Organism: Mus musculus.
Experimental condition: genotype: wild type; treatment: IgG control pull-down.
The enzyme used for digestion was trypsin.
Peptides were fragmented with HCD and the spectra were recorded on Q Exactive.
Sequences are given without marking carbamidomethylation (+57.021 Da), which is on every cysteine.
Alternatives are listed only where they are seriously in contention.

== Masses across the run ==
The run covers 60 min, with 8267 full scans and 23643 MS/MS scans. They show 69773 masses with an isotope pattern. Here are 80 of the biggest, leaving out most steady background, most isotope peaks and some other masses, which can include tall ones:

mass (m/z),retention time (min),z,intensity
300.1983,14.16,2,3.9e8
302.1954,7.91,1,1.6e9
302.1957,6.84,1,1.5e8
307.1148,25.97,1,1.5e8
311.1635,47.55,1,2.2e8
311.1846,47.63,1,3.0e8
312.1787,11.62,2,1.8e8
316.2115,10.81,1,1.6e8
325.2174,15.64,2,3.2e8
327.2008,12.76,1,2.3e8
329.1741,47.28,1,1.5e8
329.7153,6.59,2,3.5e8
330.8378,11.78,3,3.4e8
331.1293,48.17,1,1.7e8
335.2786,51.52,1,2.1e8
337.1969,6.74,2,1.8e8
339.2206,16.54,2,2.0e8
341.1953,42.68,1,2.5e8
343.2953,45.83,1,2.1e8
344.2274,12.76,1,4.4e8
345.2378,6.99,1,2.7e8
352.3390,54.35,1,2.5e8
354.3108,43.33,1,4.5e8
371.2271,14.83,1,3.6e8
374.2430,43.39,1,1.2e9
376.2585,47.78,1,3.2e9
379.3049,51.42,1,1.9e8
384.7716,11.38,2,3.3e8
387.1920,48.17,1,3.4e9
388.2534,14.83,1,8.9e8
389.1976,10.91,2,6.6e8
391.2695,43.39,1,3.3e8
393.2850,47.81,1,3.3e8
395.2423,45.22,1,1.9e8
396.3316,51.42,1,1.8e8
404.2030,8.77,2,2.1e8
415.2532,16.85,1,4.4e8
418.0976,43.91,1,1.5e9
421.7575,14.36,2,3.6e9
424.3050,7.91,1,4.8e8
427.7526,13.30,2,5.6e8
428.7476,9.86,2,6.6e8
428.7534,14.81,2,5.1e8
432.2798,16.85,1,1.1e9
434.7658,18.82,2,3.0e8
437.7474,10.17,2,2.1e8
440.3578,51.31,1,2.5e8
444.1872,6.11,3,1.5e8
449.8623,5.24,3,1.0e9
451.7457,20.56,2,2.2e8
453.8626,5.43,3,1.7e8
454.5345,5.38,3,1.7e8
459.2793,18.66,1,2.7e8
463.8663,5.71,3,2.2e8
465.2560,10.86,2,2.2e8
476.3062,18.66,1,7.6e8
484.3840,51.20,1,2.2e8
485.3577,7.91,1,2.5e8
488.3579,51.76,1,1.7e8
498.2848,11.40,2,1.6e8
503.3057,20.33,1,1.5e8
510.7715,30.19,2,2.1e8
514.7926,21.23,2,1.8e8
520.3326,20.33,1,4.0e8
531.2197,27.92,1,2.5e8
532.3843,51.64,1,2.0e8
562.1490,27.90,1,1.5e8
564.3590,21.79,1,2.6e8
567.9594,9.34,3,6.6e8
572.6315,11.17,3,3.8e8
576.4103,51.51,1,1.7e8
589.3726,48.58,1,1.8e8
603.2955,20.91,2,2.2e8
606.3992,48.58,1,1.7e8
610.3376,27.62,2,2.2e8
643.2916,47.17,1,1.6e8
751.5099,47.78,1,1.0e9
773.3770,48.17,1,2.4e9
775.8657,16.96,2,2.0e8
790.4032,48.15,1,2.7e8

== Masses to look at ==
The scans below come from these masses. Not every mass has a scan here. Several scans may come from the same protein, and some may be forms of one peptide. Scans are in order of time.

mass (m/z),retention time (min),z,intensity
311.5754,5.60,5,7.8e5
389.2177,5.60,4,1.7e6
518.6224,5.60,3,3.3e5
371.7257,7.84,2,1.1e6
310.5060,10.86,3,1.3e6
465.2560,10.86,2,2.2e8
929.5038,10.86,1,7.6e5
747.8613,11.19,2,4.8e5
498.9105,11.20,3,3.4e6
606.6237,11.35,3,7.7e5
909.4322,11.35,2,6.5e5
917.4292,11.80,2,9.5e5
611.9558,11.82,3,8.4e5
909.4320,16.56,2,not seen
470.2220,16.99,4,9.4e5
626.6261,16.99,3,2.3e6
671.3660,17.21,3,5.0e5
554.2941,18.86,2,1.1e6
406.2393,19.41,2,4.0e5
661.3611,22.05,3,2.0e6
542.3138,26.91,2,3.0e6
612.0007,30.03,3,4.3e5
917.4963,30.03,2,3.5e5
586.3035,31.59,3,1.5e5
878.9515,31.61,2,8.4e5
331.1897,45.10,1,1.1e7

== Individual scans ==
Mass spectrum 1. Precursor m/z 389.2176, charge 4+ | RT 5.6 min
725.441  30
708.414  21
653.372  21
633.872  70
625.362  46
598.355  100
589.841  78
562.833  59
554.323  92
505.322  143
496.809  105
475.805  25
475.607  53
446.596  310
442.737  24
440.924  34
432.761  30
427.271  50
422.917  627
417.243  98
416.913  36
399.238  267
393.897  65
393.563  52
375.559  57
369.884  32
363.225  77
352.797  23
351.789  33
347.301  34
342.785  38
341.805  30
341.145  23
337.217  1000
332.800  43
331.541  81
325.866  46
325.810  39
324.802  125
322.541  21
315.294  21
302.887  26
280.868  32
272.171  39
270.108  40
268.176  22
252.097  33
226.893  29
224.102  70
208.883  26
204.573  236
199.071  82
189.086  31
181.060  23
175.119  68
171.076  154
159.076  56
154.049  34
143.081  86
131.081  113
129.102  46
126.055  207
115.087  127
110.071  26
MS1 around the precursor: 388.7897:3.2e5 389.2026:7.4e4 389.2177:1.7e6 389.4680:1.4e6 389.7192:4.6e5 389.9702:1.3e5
Best hit: ESAAADKRPTVRPR
Reliability: 0.99
From: NADH dehydrogenase [ubiquinone] iron-sulfur protein 3, mitochondrial (Ndufs3, Q9DCT2)
Marked peaks: 175.119 is y1, 272.171 is y2, 725.441 is y6, 363.225 is y6(2+), 505.322 is y8(2+), 337.217 is y8(3+), 562.833 is y9(2+), 375.559 is y9(3+), 598.355 is y10(2+), 399.238 is y10(3+), 633.872 is y11(2+), 422.917 is y11(3+), 446.596 is y12(3+), 475.607 is y13(3+), 708.414 is y6-NH3, 432.761 is y7-NH3(2+), 496.809 is y8-NH3(2+), 554.323 is y9-NH3(2+), 589.841 is y10-NH3(2+), 625.362 is y11-NH3(2+), 199.071 is b2-H2O, 270.108 is b3-H2O, 341.145 is b4-H2O, 189.086 is a2, 115.087 is internal-AA-CO, 131.081 is internal-SA-CO, 143.081 is internal-AA, 159.076 is internal-SA

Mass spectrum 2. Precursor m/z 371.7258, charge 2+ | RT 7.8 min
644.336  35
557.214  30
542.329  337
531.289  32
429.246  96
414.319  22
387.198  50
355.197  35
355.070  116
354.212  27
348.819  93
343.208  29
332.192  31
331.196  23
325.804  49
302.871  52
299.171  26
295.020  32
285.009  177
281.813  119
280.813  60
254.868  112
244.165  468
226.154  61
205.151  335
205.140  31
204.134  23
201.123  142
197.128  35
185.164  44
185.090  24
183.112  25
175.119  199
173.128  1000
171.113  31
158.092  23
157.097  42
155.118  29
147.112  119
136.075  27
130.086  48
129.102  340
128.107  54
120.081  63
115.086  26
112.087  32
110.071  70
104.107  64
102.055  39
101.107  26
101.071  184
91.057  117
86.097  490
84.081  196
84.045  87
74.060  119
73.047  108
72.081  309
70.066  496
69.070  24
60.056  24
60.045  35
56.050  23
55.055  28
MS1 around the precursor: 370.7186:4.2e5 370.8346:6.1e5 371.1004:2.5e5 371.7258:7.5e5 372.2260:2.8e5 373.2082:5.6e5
Best hit: TVIPANK
Reliability: 0.75
Other possibilities: something else (prob. 0.25)
From: Histidine ammonia-lyase (Hal, P35492), if the peptide is right
Marked peaks: 147.112 is y1, 332.192 is y3, 429.246 is y4, 542.329 is y5, 201.123 is b2, 129.102 is y1-H2O, 130.086 is y1-NH3, 183.112 is b2-H2O, 74.060 is a1, 173.128 is a2, 70.066 is imm(P), 72.081 is imm(V), 84.081 is imm(K-NH3), 86.097 is imm(L/I), 101.107 is imm(K)

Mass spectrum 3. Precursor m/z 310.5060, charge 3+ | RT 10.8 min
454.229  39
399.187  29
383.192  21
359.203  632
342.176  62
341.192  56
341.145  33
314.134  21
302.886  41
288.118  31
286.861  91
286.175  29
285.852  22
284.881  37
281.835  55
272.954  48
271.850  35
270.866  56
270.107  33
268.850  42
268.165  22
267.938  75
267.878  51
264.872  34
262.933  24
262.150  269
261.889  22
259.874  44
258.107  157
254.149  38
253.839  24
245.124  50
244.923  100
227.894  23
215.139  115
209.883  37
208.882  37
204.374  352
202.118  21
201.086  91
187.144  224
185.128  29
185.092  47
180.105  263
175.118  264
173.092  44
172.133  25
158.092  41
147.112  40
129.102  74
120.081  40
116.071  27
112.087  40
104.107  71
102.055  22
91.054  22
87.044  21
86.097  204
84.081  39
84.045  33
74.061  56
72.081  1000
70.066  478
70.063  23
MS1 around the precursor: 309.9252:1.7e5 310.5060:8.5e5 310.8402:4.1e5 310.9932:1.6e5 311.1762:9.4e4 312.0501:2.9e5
Best hit: TLAEGVPSR
Reliability: 0.98
From: Immunoglobulin kappa variable 12-44 (Igkv12-44, A0A140T8M2)
Marked peaks: 175.118 is y1, 262.150 is y2, 359.203 is y3, 180.105 is y3(2+), 215.139 is b2, 286.175 is b3, 158.092 is y1-NH3, 245.124 is y2-NH3, 341.192 is y3-H2O, 342.176 is y3-NH3, 268.165 is b3-H2O, 454.229 is b5-H2O, 74.061 is a1, 187.144 is a2, 173.092 is internal-AE-CO, 185.092 is internal-PS, 185.128 is internal-LA, 201.086 is internal-AE, 254.149 is internal-GVP, 258.107 is internal-AEG, 383.192 is internal-EGVP, 70.066 is imm(P), 72.081 is imm(V), 84.045 is imm(E-H2O), 86.097 is imm(L/I), 102.055 is imm(E), 112.087 is imm(R-NH3)

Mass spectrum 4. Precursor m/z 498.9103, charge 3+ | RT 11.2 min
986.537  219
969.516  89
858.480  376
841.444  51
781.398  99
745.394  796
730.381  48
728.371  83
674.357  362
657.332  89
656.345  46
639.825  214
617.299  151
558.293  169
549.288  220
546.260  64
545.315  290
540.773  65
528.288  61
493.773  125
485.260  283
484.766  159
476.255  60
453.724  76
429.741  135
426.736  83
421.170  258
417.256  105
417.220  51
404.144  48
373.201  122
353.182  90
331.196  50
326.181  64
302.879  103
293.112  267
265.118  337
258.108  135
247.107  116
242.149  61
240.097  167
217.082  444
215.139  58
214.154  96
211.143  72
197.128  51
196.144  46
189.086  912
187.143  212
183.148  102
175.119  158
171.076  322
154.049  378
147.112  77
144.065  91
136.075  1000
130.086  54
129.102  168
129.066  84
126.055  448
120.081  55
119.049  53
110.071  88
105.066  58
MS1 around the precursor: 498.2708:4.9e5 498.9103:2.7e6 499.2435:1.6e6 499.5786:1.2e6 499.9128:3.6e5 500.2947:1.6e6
Best hit: SQ[Deamidated]YEQLAEQNRK
Reliability: 0.98
From: Keratin, type I cytoskeletal 10 (KRT10, P13645, Homo sapiens) (or a close relative), a common contaminant
Marked peaks: 147.112 is y1, 417.256 is y3, 545.315 is y4, 674.357 is y5, 745.394 is y6, 373.201 is y6(2+), 858.480 is y7, 429.741 is y7(2+), 986.537 is y8, 493.773 is y8(2+), 558.293 is y9(2+), 639.825 is y10(2+), 217.082 is b2, 129.102 is y1-H2O, 130.086 is y1-NH3, 528.288 is y4-NH3, 656.345 is y5-H2O, 657.332 is y5-NH3, 728.371 is y6-NH3, 841.444 is y7-NH3, 969.516 is y8-NH3, 484.766 is y8-H2O(2+), 485.260 is y8-NH3(2+), 549.288 is y9-H2O(2+), 189.086 is a2, 214.154 is internal-QL-CO, 240.097 is internal-EQ-H2O, 242.149 is internal-QL, 258.108 is internal-EQ, 265.118 is internal-Q[Deamidated]Y-CO, 293.112 is internal-Q[Deamidated]Y, 421.170 is internal-YEQ, 136.075 is imm(Y)

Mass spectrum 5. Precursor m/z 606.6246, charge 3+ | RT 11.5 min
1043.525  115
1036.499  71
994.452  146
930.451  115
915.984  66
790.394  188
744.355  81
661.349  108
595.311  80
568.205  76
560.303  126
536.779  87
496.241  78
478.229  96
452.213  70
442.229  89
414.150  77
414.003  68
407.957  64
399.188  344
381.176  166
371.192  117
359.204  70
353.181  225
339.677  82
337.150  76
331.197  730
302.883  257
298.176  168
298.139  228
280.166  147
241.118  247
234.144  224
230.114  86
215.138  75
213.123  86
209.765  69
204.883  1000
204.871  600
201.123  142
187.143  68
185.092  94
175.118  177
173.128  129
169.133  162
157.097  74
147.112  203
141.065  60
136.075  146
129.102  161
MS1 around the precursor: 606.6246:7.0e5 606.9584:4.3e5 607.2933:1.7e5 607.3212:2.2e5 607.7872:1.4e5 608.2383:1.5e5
Best hit: [Delta:H(2)C(2)]-VDGTPVTQGM[Oxidation]ETTQPSK
Reliability: 0.85
Other possibilities: something else (prob. 0.15)
From: Anti-human Langerin 2G3 lambda chain (G0YP42)
Marked peaks: 147.112 is y1, 234.144 is y2, 331.197 is y3, 560.303 is y5, 661.349 is y6, 790.394 is y7, 994.452 is y9, 241.118 is b2, 298.139 is b3, 399.188 is b4, 496.241 is b5, 595.311 is b6, 129.102 is y1-H2O, 157.097 is y3-H2O(2+), 442.229 is y4-NH3, 930.451 is y9-CH4SO, 381.176 is b4-H2O, 478.229 is b5-H2O, 213.123 is a2, 371.192 is a4, 280.166 is internal-TPV-H2O, 298.176 is internal-TPV

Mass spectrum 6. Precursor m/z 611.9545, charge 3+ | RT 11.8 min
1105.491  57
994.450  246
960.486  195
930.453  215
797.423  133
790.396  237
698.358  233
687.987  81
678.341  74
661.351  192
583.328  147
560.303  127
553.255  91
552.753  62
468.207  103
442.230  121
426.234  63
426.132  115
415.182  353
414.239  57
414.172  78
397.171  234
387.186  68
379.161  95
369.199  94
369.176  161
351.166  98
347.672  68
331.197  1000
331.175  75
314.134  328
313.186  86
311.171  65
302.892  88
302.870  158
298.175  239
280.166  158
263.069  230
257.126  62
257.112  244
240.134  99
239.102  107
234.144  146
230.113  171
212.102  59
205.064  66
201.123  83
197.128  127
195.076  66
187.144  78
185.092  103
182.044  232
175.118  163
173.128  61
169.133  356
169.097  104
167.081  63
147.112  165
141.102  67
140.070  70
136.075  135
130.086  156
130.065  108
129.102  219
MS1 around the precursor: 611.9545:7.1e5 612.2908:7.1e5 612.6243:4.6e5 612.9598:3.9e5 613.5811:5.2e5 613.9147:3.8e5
Against scan 5, the neutral mass is about 15.99 Da heavier. Recurring here: scan 5's y1, y2, y3, y5, y6, y7 and y9. Moved by the same mass: scan 5's b2 to 257.112, b3 to 314.134, b4 to 415.182.
Best hit: [Acetyl]-VDGTPVTQGM[Oxidation]ETTQPSK
Reliability: 0.85
Other possibilities: something else (prob. 0.15)
From: Anti-human Langerin 2G3 lambda chain (G0YP42)
Marked peaks: 147.112 is y1, 234.144 is y2, 331.197 is y3, 560.303 is y5, 661.351 is y6, 331.175 is y6(2+), 790.396 is y7, 994.450 is y9, 257.112 is b2, 314.134 is b3, 415.182 is b4, 129.102 is y1-H2O, 130.086 is y1-NH3, 313.186 is y3-H2O, 442.230 is y4-NH3, 387.186 is y7-NH3(2+), 930.453 is y9-CH4SO, 552.753 is y10-H2O(2+), 239.102 is b2-H2O, 397.171 is b4-H2O, 167.081 is internal-PS-H2O, 169.133 is internal-PV-CO, 173.128 is internal-VT-CO, 185.092 is internal-PS, 197.128 is internal-PV, 201.123 is internal-VT, 205.064 is internal-GM[Oxidation], 212.102 is internal-TQ-H2O, 230.113 is internal-TQ, 280.166 is internal-TPV-H2O, 298.175 is internal-TPV, 426.234 is internal-PVTQ

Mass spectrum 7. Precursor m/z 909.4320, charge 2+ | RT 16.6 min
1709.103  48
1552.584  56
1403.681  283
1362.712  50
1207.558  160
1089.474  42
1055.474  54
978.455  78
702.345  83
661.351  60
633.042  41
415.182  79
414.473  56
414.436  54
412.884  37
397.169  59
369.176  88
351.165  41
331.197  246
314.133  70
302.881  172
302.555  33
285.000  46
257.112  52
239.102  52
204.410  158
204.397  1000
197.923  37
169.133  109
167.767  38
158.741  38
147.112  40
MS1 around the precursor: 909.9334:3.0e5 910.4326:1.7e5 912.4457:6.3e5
Compared with scan 6, the neutral mass is about 15.99 Da lighter. Shared peaks include that scan's b2, b3, b4, y1, y3 and y6. Moved by the same mass: scan 6's y9 to 978.455.
Best hit: [Acetyl]-VDGTPVTQGMETTQPSK
Reliability: 0.80
Other possibilities: something else (prob. 0.20)
From: Anti-human Langerin 2G3 lambda chain (G0YP42), if the peptide is right
Marked peaks: 147.112 is y1, 331.197 is y3, 661.351 is y6, 978.455 is y9, 1207.558 is y11, 1403.681 is y13, 702.345 is y13(2+), 257.112 is b2, 314.133 is b3, 415.182 is b4, 1089.474 is y10-NH3, 239.102 is b2-H2O, 397.169 is b4-H2O

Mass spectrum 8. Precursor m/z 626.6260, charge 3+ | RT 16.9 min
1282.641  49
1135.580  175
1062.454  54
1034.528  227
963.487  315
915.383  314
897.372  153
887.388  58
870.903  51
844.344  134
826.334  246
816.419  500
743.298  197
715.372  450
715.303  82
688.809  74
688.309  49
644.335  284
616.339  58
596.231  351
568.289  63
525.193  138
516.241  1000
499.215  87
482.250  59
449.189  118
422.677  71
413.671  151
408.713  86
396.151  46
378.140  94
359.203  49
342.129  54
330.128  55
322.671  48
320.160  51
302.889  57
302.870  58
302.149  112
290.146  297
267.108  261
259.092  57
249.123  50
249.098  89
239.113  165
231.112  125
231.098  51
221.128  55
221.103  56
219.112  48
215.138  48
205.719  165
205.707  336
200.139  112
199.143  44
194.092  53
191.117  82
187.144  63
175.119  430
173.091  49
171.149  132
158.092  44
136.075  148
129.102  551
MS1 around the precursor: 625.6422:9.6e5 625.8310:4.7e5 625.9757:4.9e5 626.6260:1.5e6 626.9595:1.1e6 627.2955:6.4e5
Best hit: HEEEAFTAFTAKPEDR
Reliability: 0.99
From: Small ribosomal subunit protein mS34 (Mrps34, Q9JIK9)
Marked peaks: 175.119 is y1, 290.146 is y2, 516.241 is y4, 644.335 is y5, 322.671 is y5(2+), 715.372 is y6, 816.419 is y7, 408.713 is y7(2+), 963.487 is y8, 482.250 is y8(2+), 1034.528 is y9, 1135.580 is y10, 568.289 is y10(2+), 1282.641 is y11, 870.903 is y15(2+), 267.108 is b2, 396.151 is b3, 525.193 is b4, 596.231 is b5, 743.298 is b6, 844.344 is b7, 422.677 is b7(2+), 915.383 is b8, 1062.454 is b9, 158.092 is y1-NH3, 499.215 is y4-NH3, 249.098 is b2-H2O, 378.140 is b3-H2O, 826.334 is b7-H2O, 413.671 is b7-H2O(2+), 897.372 is b8-H2O, 449.189 is b8-H2O(2+), 239.113 is a2, 715.303 is a6, 887.388 is a8, 173.091 is internal-TA, 191.117 is internal-AF-CO, 200.139 is internal-AK, 219.112 is internal-AF, 221.128 is internal-FT-CO, 231.098 is internal-EE-CO, 231.112 is internal-FT-H2O, 249.123 is internal-FT, 259.092 is internal-EE, 302.149 is internal-AFT-H2O, 320.160 is internal-AFT, 330.128 is internal-EEA, 342.129 is internal-PED

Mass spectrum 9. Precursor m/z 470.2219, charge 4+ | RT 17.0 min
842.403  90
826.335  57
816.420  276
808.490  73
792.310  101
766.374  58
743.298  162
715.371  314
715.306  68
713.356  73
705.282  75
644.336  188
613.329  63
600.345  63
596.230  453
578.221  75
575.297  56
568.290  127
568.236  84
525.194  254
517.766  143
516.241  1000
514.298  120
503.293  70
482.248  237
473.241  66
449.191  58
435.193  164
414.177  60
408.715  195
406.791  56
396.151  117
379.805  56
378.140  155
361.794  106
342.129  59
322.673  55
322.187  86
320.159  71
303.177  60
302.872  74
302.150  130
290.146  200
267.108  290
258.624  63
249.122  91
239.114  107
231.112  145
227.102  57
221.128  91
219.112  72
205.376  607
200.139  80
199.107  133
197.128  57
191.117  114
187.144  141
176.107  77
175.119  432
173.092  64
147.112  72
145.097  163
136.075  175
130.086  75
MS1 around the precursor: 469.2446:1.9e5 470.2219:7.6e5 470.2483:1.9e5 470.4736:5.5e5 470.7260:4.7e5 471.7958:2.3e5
Same neutral mass as scan 8, in a different charge state and at about the same time. Shared peaks include that scan's y4, y5, y5(2+), y6, y7, y7(2+), y8(2+) and y10(2+).
Best hit: HEEEAFTAFTAKPEDR
Reliability: 0.99
From: Small ribosomal subunit protein mS34 (Mrps34, Q9JIK9)
Marked peaks: 175.119 is y1, 290.146 is y2, 516.241 is y4, 258.624 is y4(2+), 644.336 is y5, 322.673 is y5(2+), 715.371 is y6, 816.420 is y7, 408.715 is y7(2+), 482.248 is y8(2+), 517.766 is y9(2+), 568.290 is y10(2+), 267.108 is b2, 396.151 is b3, 525.194 is b4, 596.230 is b5, 743.298 is b6, 473.241 is y8-H2O(2+), 378.140 is b3-H2O, 578.221 is b5-H2O, 826.335 is b7-H2O, 449.191 is b8-H2O(2+), 239.114 is a2, 568.236 is a5, 715.306 is a6, 145.097 is internal-TA-CO, 173.092 is internal-TA, 191.117 is internal-AF-CO, 199.107 is internal-PE-CO, 200.139 is internal-AK, 219.112 is internal-AF, 221.128 is internal-FT-CO, 227.102 is internal-PE, 231.112 is internal-FT-H2O, 249.122 is internal-FT, 302.150 is internal-AFT-H2O, 320.159 is internal-AFT, 342.129 is internal-PED

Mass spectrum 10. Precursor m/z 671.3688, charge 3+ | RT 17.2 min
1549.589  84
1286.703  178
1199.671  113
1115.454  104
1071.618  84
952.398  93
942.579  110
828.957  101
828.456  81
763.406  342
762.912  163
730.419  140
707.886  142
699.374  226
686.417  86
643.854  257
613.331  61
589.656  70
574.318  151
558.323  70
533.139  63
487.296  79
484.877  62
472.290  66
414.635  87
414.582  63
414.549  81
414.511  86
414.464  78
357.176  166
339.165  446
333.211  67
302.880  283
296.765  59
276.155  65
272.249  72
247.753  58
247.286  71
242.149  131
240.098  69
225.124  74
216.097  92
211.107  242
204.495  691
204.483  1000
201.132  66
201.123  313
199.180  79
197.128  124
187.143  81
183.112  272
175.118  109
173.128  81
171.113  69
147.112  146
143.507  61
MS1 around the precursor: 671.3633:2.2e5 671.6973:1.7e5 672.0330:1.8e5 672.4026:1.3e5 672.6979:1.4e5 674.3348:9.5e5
Best hit: QVQLQQSGAELVRPGSSVK as its M+1 isotope
Reliability: 0.50
Other possibilities: Q[Deamidated]VQLQQSGAELVRPGSSVK (prob. 0.45)
From: B2 18-5 monoclonal anti-human butyrylcholinesterase (BChE) heavy chain variable region (A0A0M3SU23)
Marked peaks for the first candidate: 147.112 is y1, 333.211 is y3, 574.318 is y6, 730.419 is y7, 942.579 is y9, 1071.618 is y10, 1199.671 is y12, 1286.703 is y13, 643.854 is y13(2+), 707.886 is y14(2+), 828.456 is y16(2+), 699.374 is y14-NH3(2+), 762.912 is y15-H2O(2+), 763.406 is y15-NH3(2+), 211.107 is b2-NH3, 339.165 is b3-NH3, 216.097 is internal-SGA, 828.957 is y16(2+) M+1

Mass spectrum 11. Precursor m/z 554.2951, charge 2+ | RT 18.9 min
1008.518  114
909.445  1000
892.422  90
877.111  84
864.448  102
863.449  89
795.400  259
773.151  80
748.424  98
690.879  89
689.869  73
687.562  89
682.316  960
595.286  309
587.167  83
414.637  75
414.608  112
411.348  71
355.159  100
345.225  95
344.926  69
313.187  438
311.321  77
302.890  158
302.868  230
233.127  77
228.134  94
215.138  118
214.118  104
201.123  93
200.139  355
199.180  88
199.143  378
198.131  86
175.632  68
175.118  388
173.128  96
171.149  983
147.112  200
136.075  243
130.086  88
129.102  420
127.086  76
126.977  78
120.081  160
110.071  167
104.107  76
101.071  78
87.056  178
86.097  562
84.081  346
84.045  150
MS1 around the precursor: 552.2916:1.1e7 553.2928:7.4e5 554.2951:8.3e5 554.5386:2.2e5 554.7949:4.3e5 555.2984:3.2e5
Best hit: VVNISSM[Dioxidation]LGR
Reliability: 0.90
From: D-beta-hydroxybutyrate dehydrogenase, mitochondrial (Bdh1, Q80XN0)
Marked peaks: 175.118 is y1, 345.225 is y3, 595.286 is y5, 682.316 is y6, 795.400 is y7, 909.445 is y8, 1008.518 is y9, 199.143 is b2, 313.187 is b3, 892.422 is y8-NH3, 171.149 is a2, 173.128 is internal-IS-CO, 200.139 is internal-NI-CO, 201.123 is internal-IS, 214.118 is internal-VN, 228.134 is internal-NI, 86.097 is imm(L/I), 87.056 is imm(N)

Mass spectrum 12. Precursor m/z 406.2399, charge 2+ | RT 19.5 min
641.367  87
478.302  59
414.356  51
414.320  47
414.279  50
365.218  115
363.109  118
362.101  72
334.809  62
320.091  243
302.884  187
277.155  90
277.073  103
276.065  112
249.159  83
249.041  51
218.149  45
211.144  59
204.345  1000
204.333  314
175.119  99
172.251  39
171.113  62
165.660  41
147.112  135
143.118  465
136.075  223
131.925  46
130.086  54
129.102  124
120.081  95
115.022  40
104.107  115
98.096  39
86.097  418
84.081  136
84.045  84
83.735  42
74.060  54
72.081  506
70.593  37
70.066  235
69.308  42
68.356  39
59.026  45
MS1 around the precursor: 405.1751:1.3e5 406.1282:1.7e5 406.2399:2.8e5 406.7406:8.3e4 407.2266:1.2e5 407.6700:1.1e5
Best hit: AVYIFAK
Reliability: 0.90
From: Glutathione S-transferase theta-2 (Gstt2, Q61133) (or a close relative)
Marked peaks: 147.112 is y1, 218.149 is y2, 365.218 is y3, 478.302 is y4, 641.367 is y5, 171.113 is b2, 129.102 is y1-H2O, 130.086 is y1-NH3, 143.118 is a2, 72.081 is imm(V), 84.081 is imm(K-NH3), 86.097 is imm(L/I), 120.081 is imm(F), 136.075 is imm(Y)

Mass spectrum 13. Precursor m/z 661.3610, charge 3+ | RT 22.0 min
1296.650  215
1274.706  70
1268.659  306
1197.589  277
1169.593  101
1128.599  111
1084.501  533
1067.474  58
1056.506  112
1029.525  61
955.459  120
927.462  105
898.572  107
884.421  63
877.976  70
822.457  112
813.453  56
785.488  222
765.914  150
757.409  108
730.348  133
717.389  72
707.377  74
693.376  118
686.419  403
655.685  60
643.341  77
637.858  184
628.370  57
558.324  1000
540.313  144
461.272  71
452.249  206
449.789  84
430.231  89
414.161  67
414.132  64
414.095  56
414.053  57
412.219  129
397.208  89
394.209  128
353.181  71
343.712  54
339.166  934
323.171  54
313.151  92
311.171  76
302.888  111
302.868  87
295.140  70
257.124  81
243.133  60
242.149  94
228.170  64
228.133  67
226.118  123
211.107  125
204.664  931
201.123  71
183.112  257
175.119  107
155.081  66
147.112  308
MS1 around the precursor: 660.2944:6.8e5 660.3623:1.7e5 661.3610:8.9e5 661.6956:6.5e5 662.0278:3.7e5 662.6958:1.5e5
Best hit: unidentified

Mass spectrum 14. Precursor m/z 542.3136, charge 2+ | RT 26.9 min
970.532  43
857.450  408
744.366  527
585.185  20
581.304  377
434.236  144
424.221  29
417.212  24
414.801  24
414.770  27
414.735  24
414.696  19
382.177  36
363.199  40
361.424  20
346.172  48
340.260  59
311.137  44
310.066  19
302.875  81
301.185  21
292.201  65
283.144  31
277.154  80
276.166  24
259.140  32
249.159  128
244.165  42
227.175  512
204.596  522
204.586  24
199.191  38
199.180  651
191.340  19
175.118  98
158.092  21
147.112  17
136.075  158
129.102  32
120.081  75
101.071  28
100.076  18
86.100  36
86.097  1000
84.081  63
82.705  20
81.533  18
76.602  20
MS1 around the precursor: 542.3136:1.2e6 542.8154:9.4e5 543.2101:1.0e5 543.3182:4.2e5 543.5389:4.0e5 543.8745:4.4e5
Best hit: LLLYFASTR
Reliability: 0.99
From: B cell antigen receptor (A2N1N1)
Marked peaks: 175.118 is y1, 276.166 is y2, 363.199 is y3, 434.236 is y4, 581.304 is y5, 744.366 is y6, 857.450 is y7, 970.532 is y8, 227.175 is b2, 340.260 is b3, 158.092 is y1-NH3, 259.140 is y2-NH3, 346.172 is y3-NH3, 417.212 is y4-NH3, 199.180 is a2, 249.159 is internal-LY-CO, 277.154 is internal-LY, 283.144 is internal-YF-CO, 311.137 is internal-YF, 382.177 is internal-YFA, 424.221 is internal-LYF, 86.097 is imm(L/I), 120.081 is imm(F), 136.075 is imm(Y)

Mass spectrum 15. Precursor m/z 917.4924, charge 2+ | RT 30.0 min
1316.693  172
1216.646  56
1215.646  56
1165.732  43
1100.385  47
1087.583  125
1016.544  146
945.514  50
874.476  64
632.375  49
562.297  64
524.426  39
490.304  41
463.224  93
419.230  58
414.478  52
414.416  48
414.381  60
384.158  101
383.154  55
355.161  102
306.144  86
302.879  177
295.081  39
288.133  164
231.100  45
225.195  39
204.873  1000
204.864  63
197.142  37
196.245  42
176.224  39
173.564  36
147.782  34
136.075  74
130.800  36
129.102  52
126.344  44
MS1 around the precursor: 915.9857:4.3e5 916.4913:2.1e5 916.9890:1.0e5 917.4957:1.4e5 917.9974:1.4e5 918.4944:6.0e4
Best hit: GTFLVTQAAAQALVSSGGR
Reliability: 0.99
From: (3R)-3-hydroxyacyl-CoA dehydrogenase (Hsd17b8, P50171)
Marked peaks: 463.224 is y5, 562.297 is y6, 874.476 is y9, 945.514 is y10, 1016.544 is y11, 1087.583 is y12, 1215.646 is y13, 1316.693 is y14, 306.144 is b3, 419.230 is b4, 288.133 is b3-H2O, 1216.646 is y13 M+1

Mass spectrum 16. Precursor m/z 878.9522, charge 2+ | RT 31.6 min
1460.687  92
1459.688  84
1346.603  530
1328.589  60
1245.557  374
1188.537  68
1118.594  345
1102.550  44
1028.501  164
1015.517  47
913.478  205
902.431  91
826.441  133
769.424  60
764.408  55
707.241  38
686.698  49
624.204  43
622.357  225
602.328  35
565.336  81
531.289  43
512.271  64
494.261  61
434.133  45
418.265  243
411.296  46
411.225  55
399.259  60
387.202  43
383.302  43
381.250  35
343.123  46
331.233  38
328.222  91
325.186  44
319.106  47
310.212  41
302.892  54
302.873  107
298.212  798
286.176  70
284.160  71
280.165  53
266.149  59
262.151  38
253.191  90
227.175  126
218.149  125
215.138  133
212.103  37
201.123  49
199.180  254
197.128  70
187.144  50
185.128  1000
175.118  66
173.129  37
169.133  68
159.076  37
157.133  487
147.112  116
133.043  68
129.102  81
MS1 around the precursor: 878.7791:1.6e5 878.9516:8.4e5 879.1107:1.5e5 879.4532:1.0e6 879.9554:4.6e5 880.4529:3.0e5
Best hit: AILITGCDSGFGFSLAK
Reliability: 0.99
From: D-beta-hydroxybutyrate dehydrogenase, mitochondrial (Bdh1, Q80XN0)
Marked peaks: 147.112 is y1, 218.149 is y2, 331.233 is y3, 418.265 is y4, 565.336 is y5, 622.357 is y6, 769.424 is y7, 826.441 is y8, 913.478 is y9, 1028.501 is y10, 1188.537 is y11, 1245.557 is y12, 1346.603 is y13, 1459.688 is y14, 185.128 is b2, 298.212 is b3, 411.296 is b4, 129.102 is y1-H2O, 201.123 is y2-NH3, 1328.589 is y13-H2O, 157.133 is a2, 383.302 is a4, 159.076 is internal-TG, 187.144 is internal-IT-CO, 197.128 is internal-IT-H2O, 199.180 is internal-IL-CO, 215.138 is internal-IT, 227.175 is internal-IL, 310.212 is internal-LIT-H2O, 319.106 is internal-TGC, 328.222 is internal-LIT, 434.133 is internal-TGCD, 133.043 is imm(C(cam)), 1460.687 is y14 M+1

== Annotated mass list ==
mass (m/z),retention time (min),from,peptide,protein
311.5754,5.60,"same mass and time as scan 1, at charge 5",ESAAADKRPTVRPR,Ndufs3
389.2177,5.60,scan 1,ESAAADKRPTVRPR,Ndufs3
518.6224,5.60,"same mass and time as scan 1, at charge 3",ESAAADKRPTVRPR,Ndufs3
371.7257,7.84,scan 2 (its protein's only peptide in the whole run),TVIPANK (uncertain),"Hal, if the peptide is right (rests on one peptide)"
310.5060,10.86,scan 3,TLAEGVPSR,Igkv12-44
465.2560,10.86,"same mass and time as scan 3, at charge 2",TLAEGVPSR,Igkv12-44
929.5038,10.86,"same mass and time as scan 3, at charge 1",TLAEGVPSR,Igkv12-44
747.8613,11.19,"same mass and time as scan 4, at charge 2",SQ[Deamidated]YEQLAEQNRK,"KRT10 of Homo sapiens (or a close relative), a contaminant"
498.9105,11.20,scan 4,SQ[Deamidated]YEQLAEQNRK,"KRT10 of Homo sapiens (or a close relative), a contaminant"
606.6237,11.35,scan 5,[Delta:H(2)C(2)]-VDGTPVTQGM[Oxidation]ETTQPSK,Anti-human Langerin 2G3 lambda chain (G0YP42)
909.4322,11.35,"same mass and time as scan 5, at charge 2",[Delta:H(2)C(2)]-VDGTPVTQGM[Oxidation]ETTQPSK,Anti-human Langerin 2G3 lambda chain (G0YP42)
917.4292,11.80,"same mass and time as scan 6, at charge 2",[Acetyl]-VDGTPVTQGM[Oxidation]ETTQPSK,Anti-human Langerin 2G3 lambda chain (G0YP42)
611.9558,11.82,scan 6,[Acetyl]-VDGTPVTQGM[Oxidation]ETTQPSK,Anti-human Langerin 2G3 lambda chain (G0YP42)
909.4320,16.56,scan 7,[Acetyl]-VDGTPVTQGMETTQPSK (uncertain),"Anti-human Langerin 2G3 lambda chain (G0YP42), if the peptide is right"
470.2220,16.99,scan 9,HEEEAFTAFTAKPEDR,Mrps34
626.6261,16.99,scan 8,HEEEAFTAFTAKPEDR,Mrps34
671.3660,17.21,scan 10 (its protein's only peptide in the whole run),QVQLQQSGAELVRPGSSVK as its M+1 isotope (uncertain),B2 18-5 monoclonal anti-human butyrylcholinesterase (BChE) heavy chain variable region (A0A0M3SU23) (rests on one peptide)
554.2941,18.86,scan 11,VVNISSM[Dioxidation]LGR,Bdh1
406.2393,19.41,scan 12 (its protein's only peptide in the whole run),AVYIFAK,Gstt2 (or a close relative) (rests on one peptide)
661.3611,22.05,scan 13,unlabelled,-
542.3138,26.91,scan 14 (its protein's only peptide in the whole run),LLLYFASTR,B cell antigen receptor (A2N1N1) (rests on one peptide)
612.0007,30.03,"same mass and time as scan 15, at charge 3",GTFLVTQAAAQALVSSGGR,Hsd17b8
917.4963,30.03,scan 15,GTFLVTQAAAQALVSSGGR,Hsd17b8
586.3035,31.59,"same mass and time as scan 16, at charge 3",AILITGCDSGFGFSLAK,Bdh1
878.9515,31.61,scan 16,AILITGCDSGFGFSLAK,Bdh1
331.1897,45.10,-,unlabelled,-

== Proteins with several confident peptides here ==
- Scans 11 and 16: 2 peptides of D-beta-hydroxybutyrate dehydrogenase, mitochondrial (Bdh1, Q80XN0). These scans cover residues 57-73 and 190-199 of its 343 residues.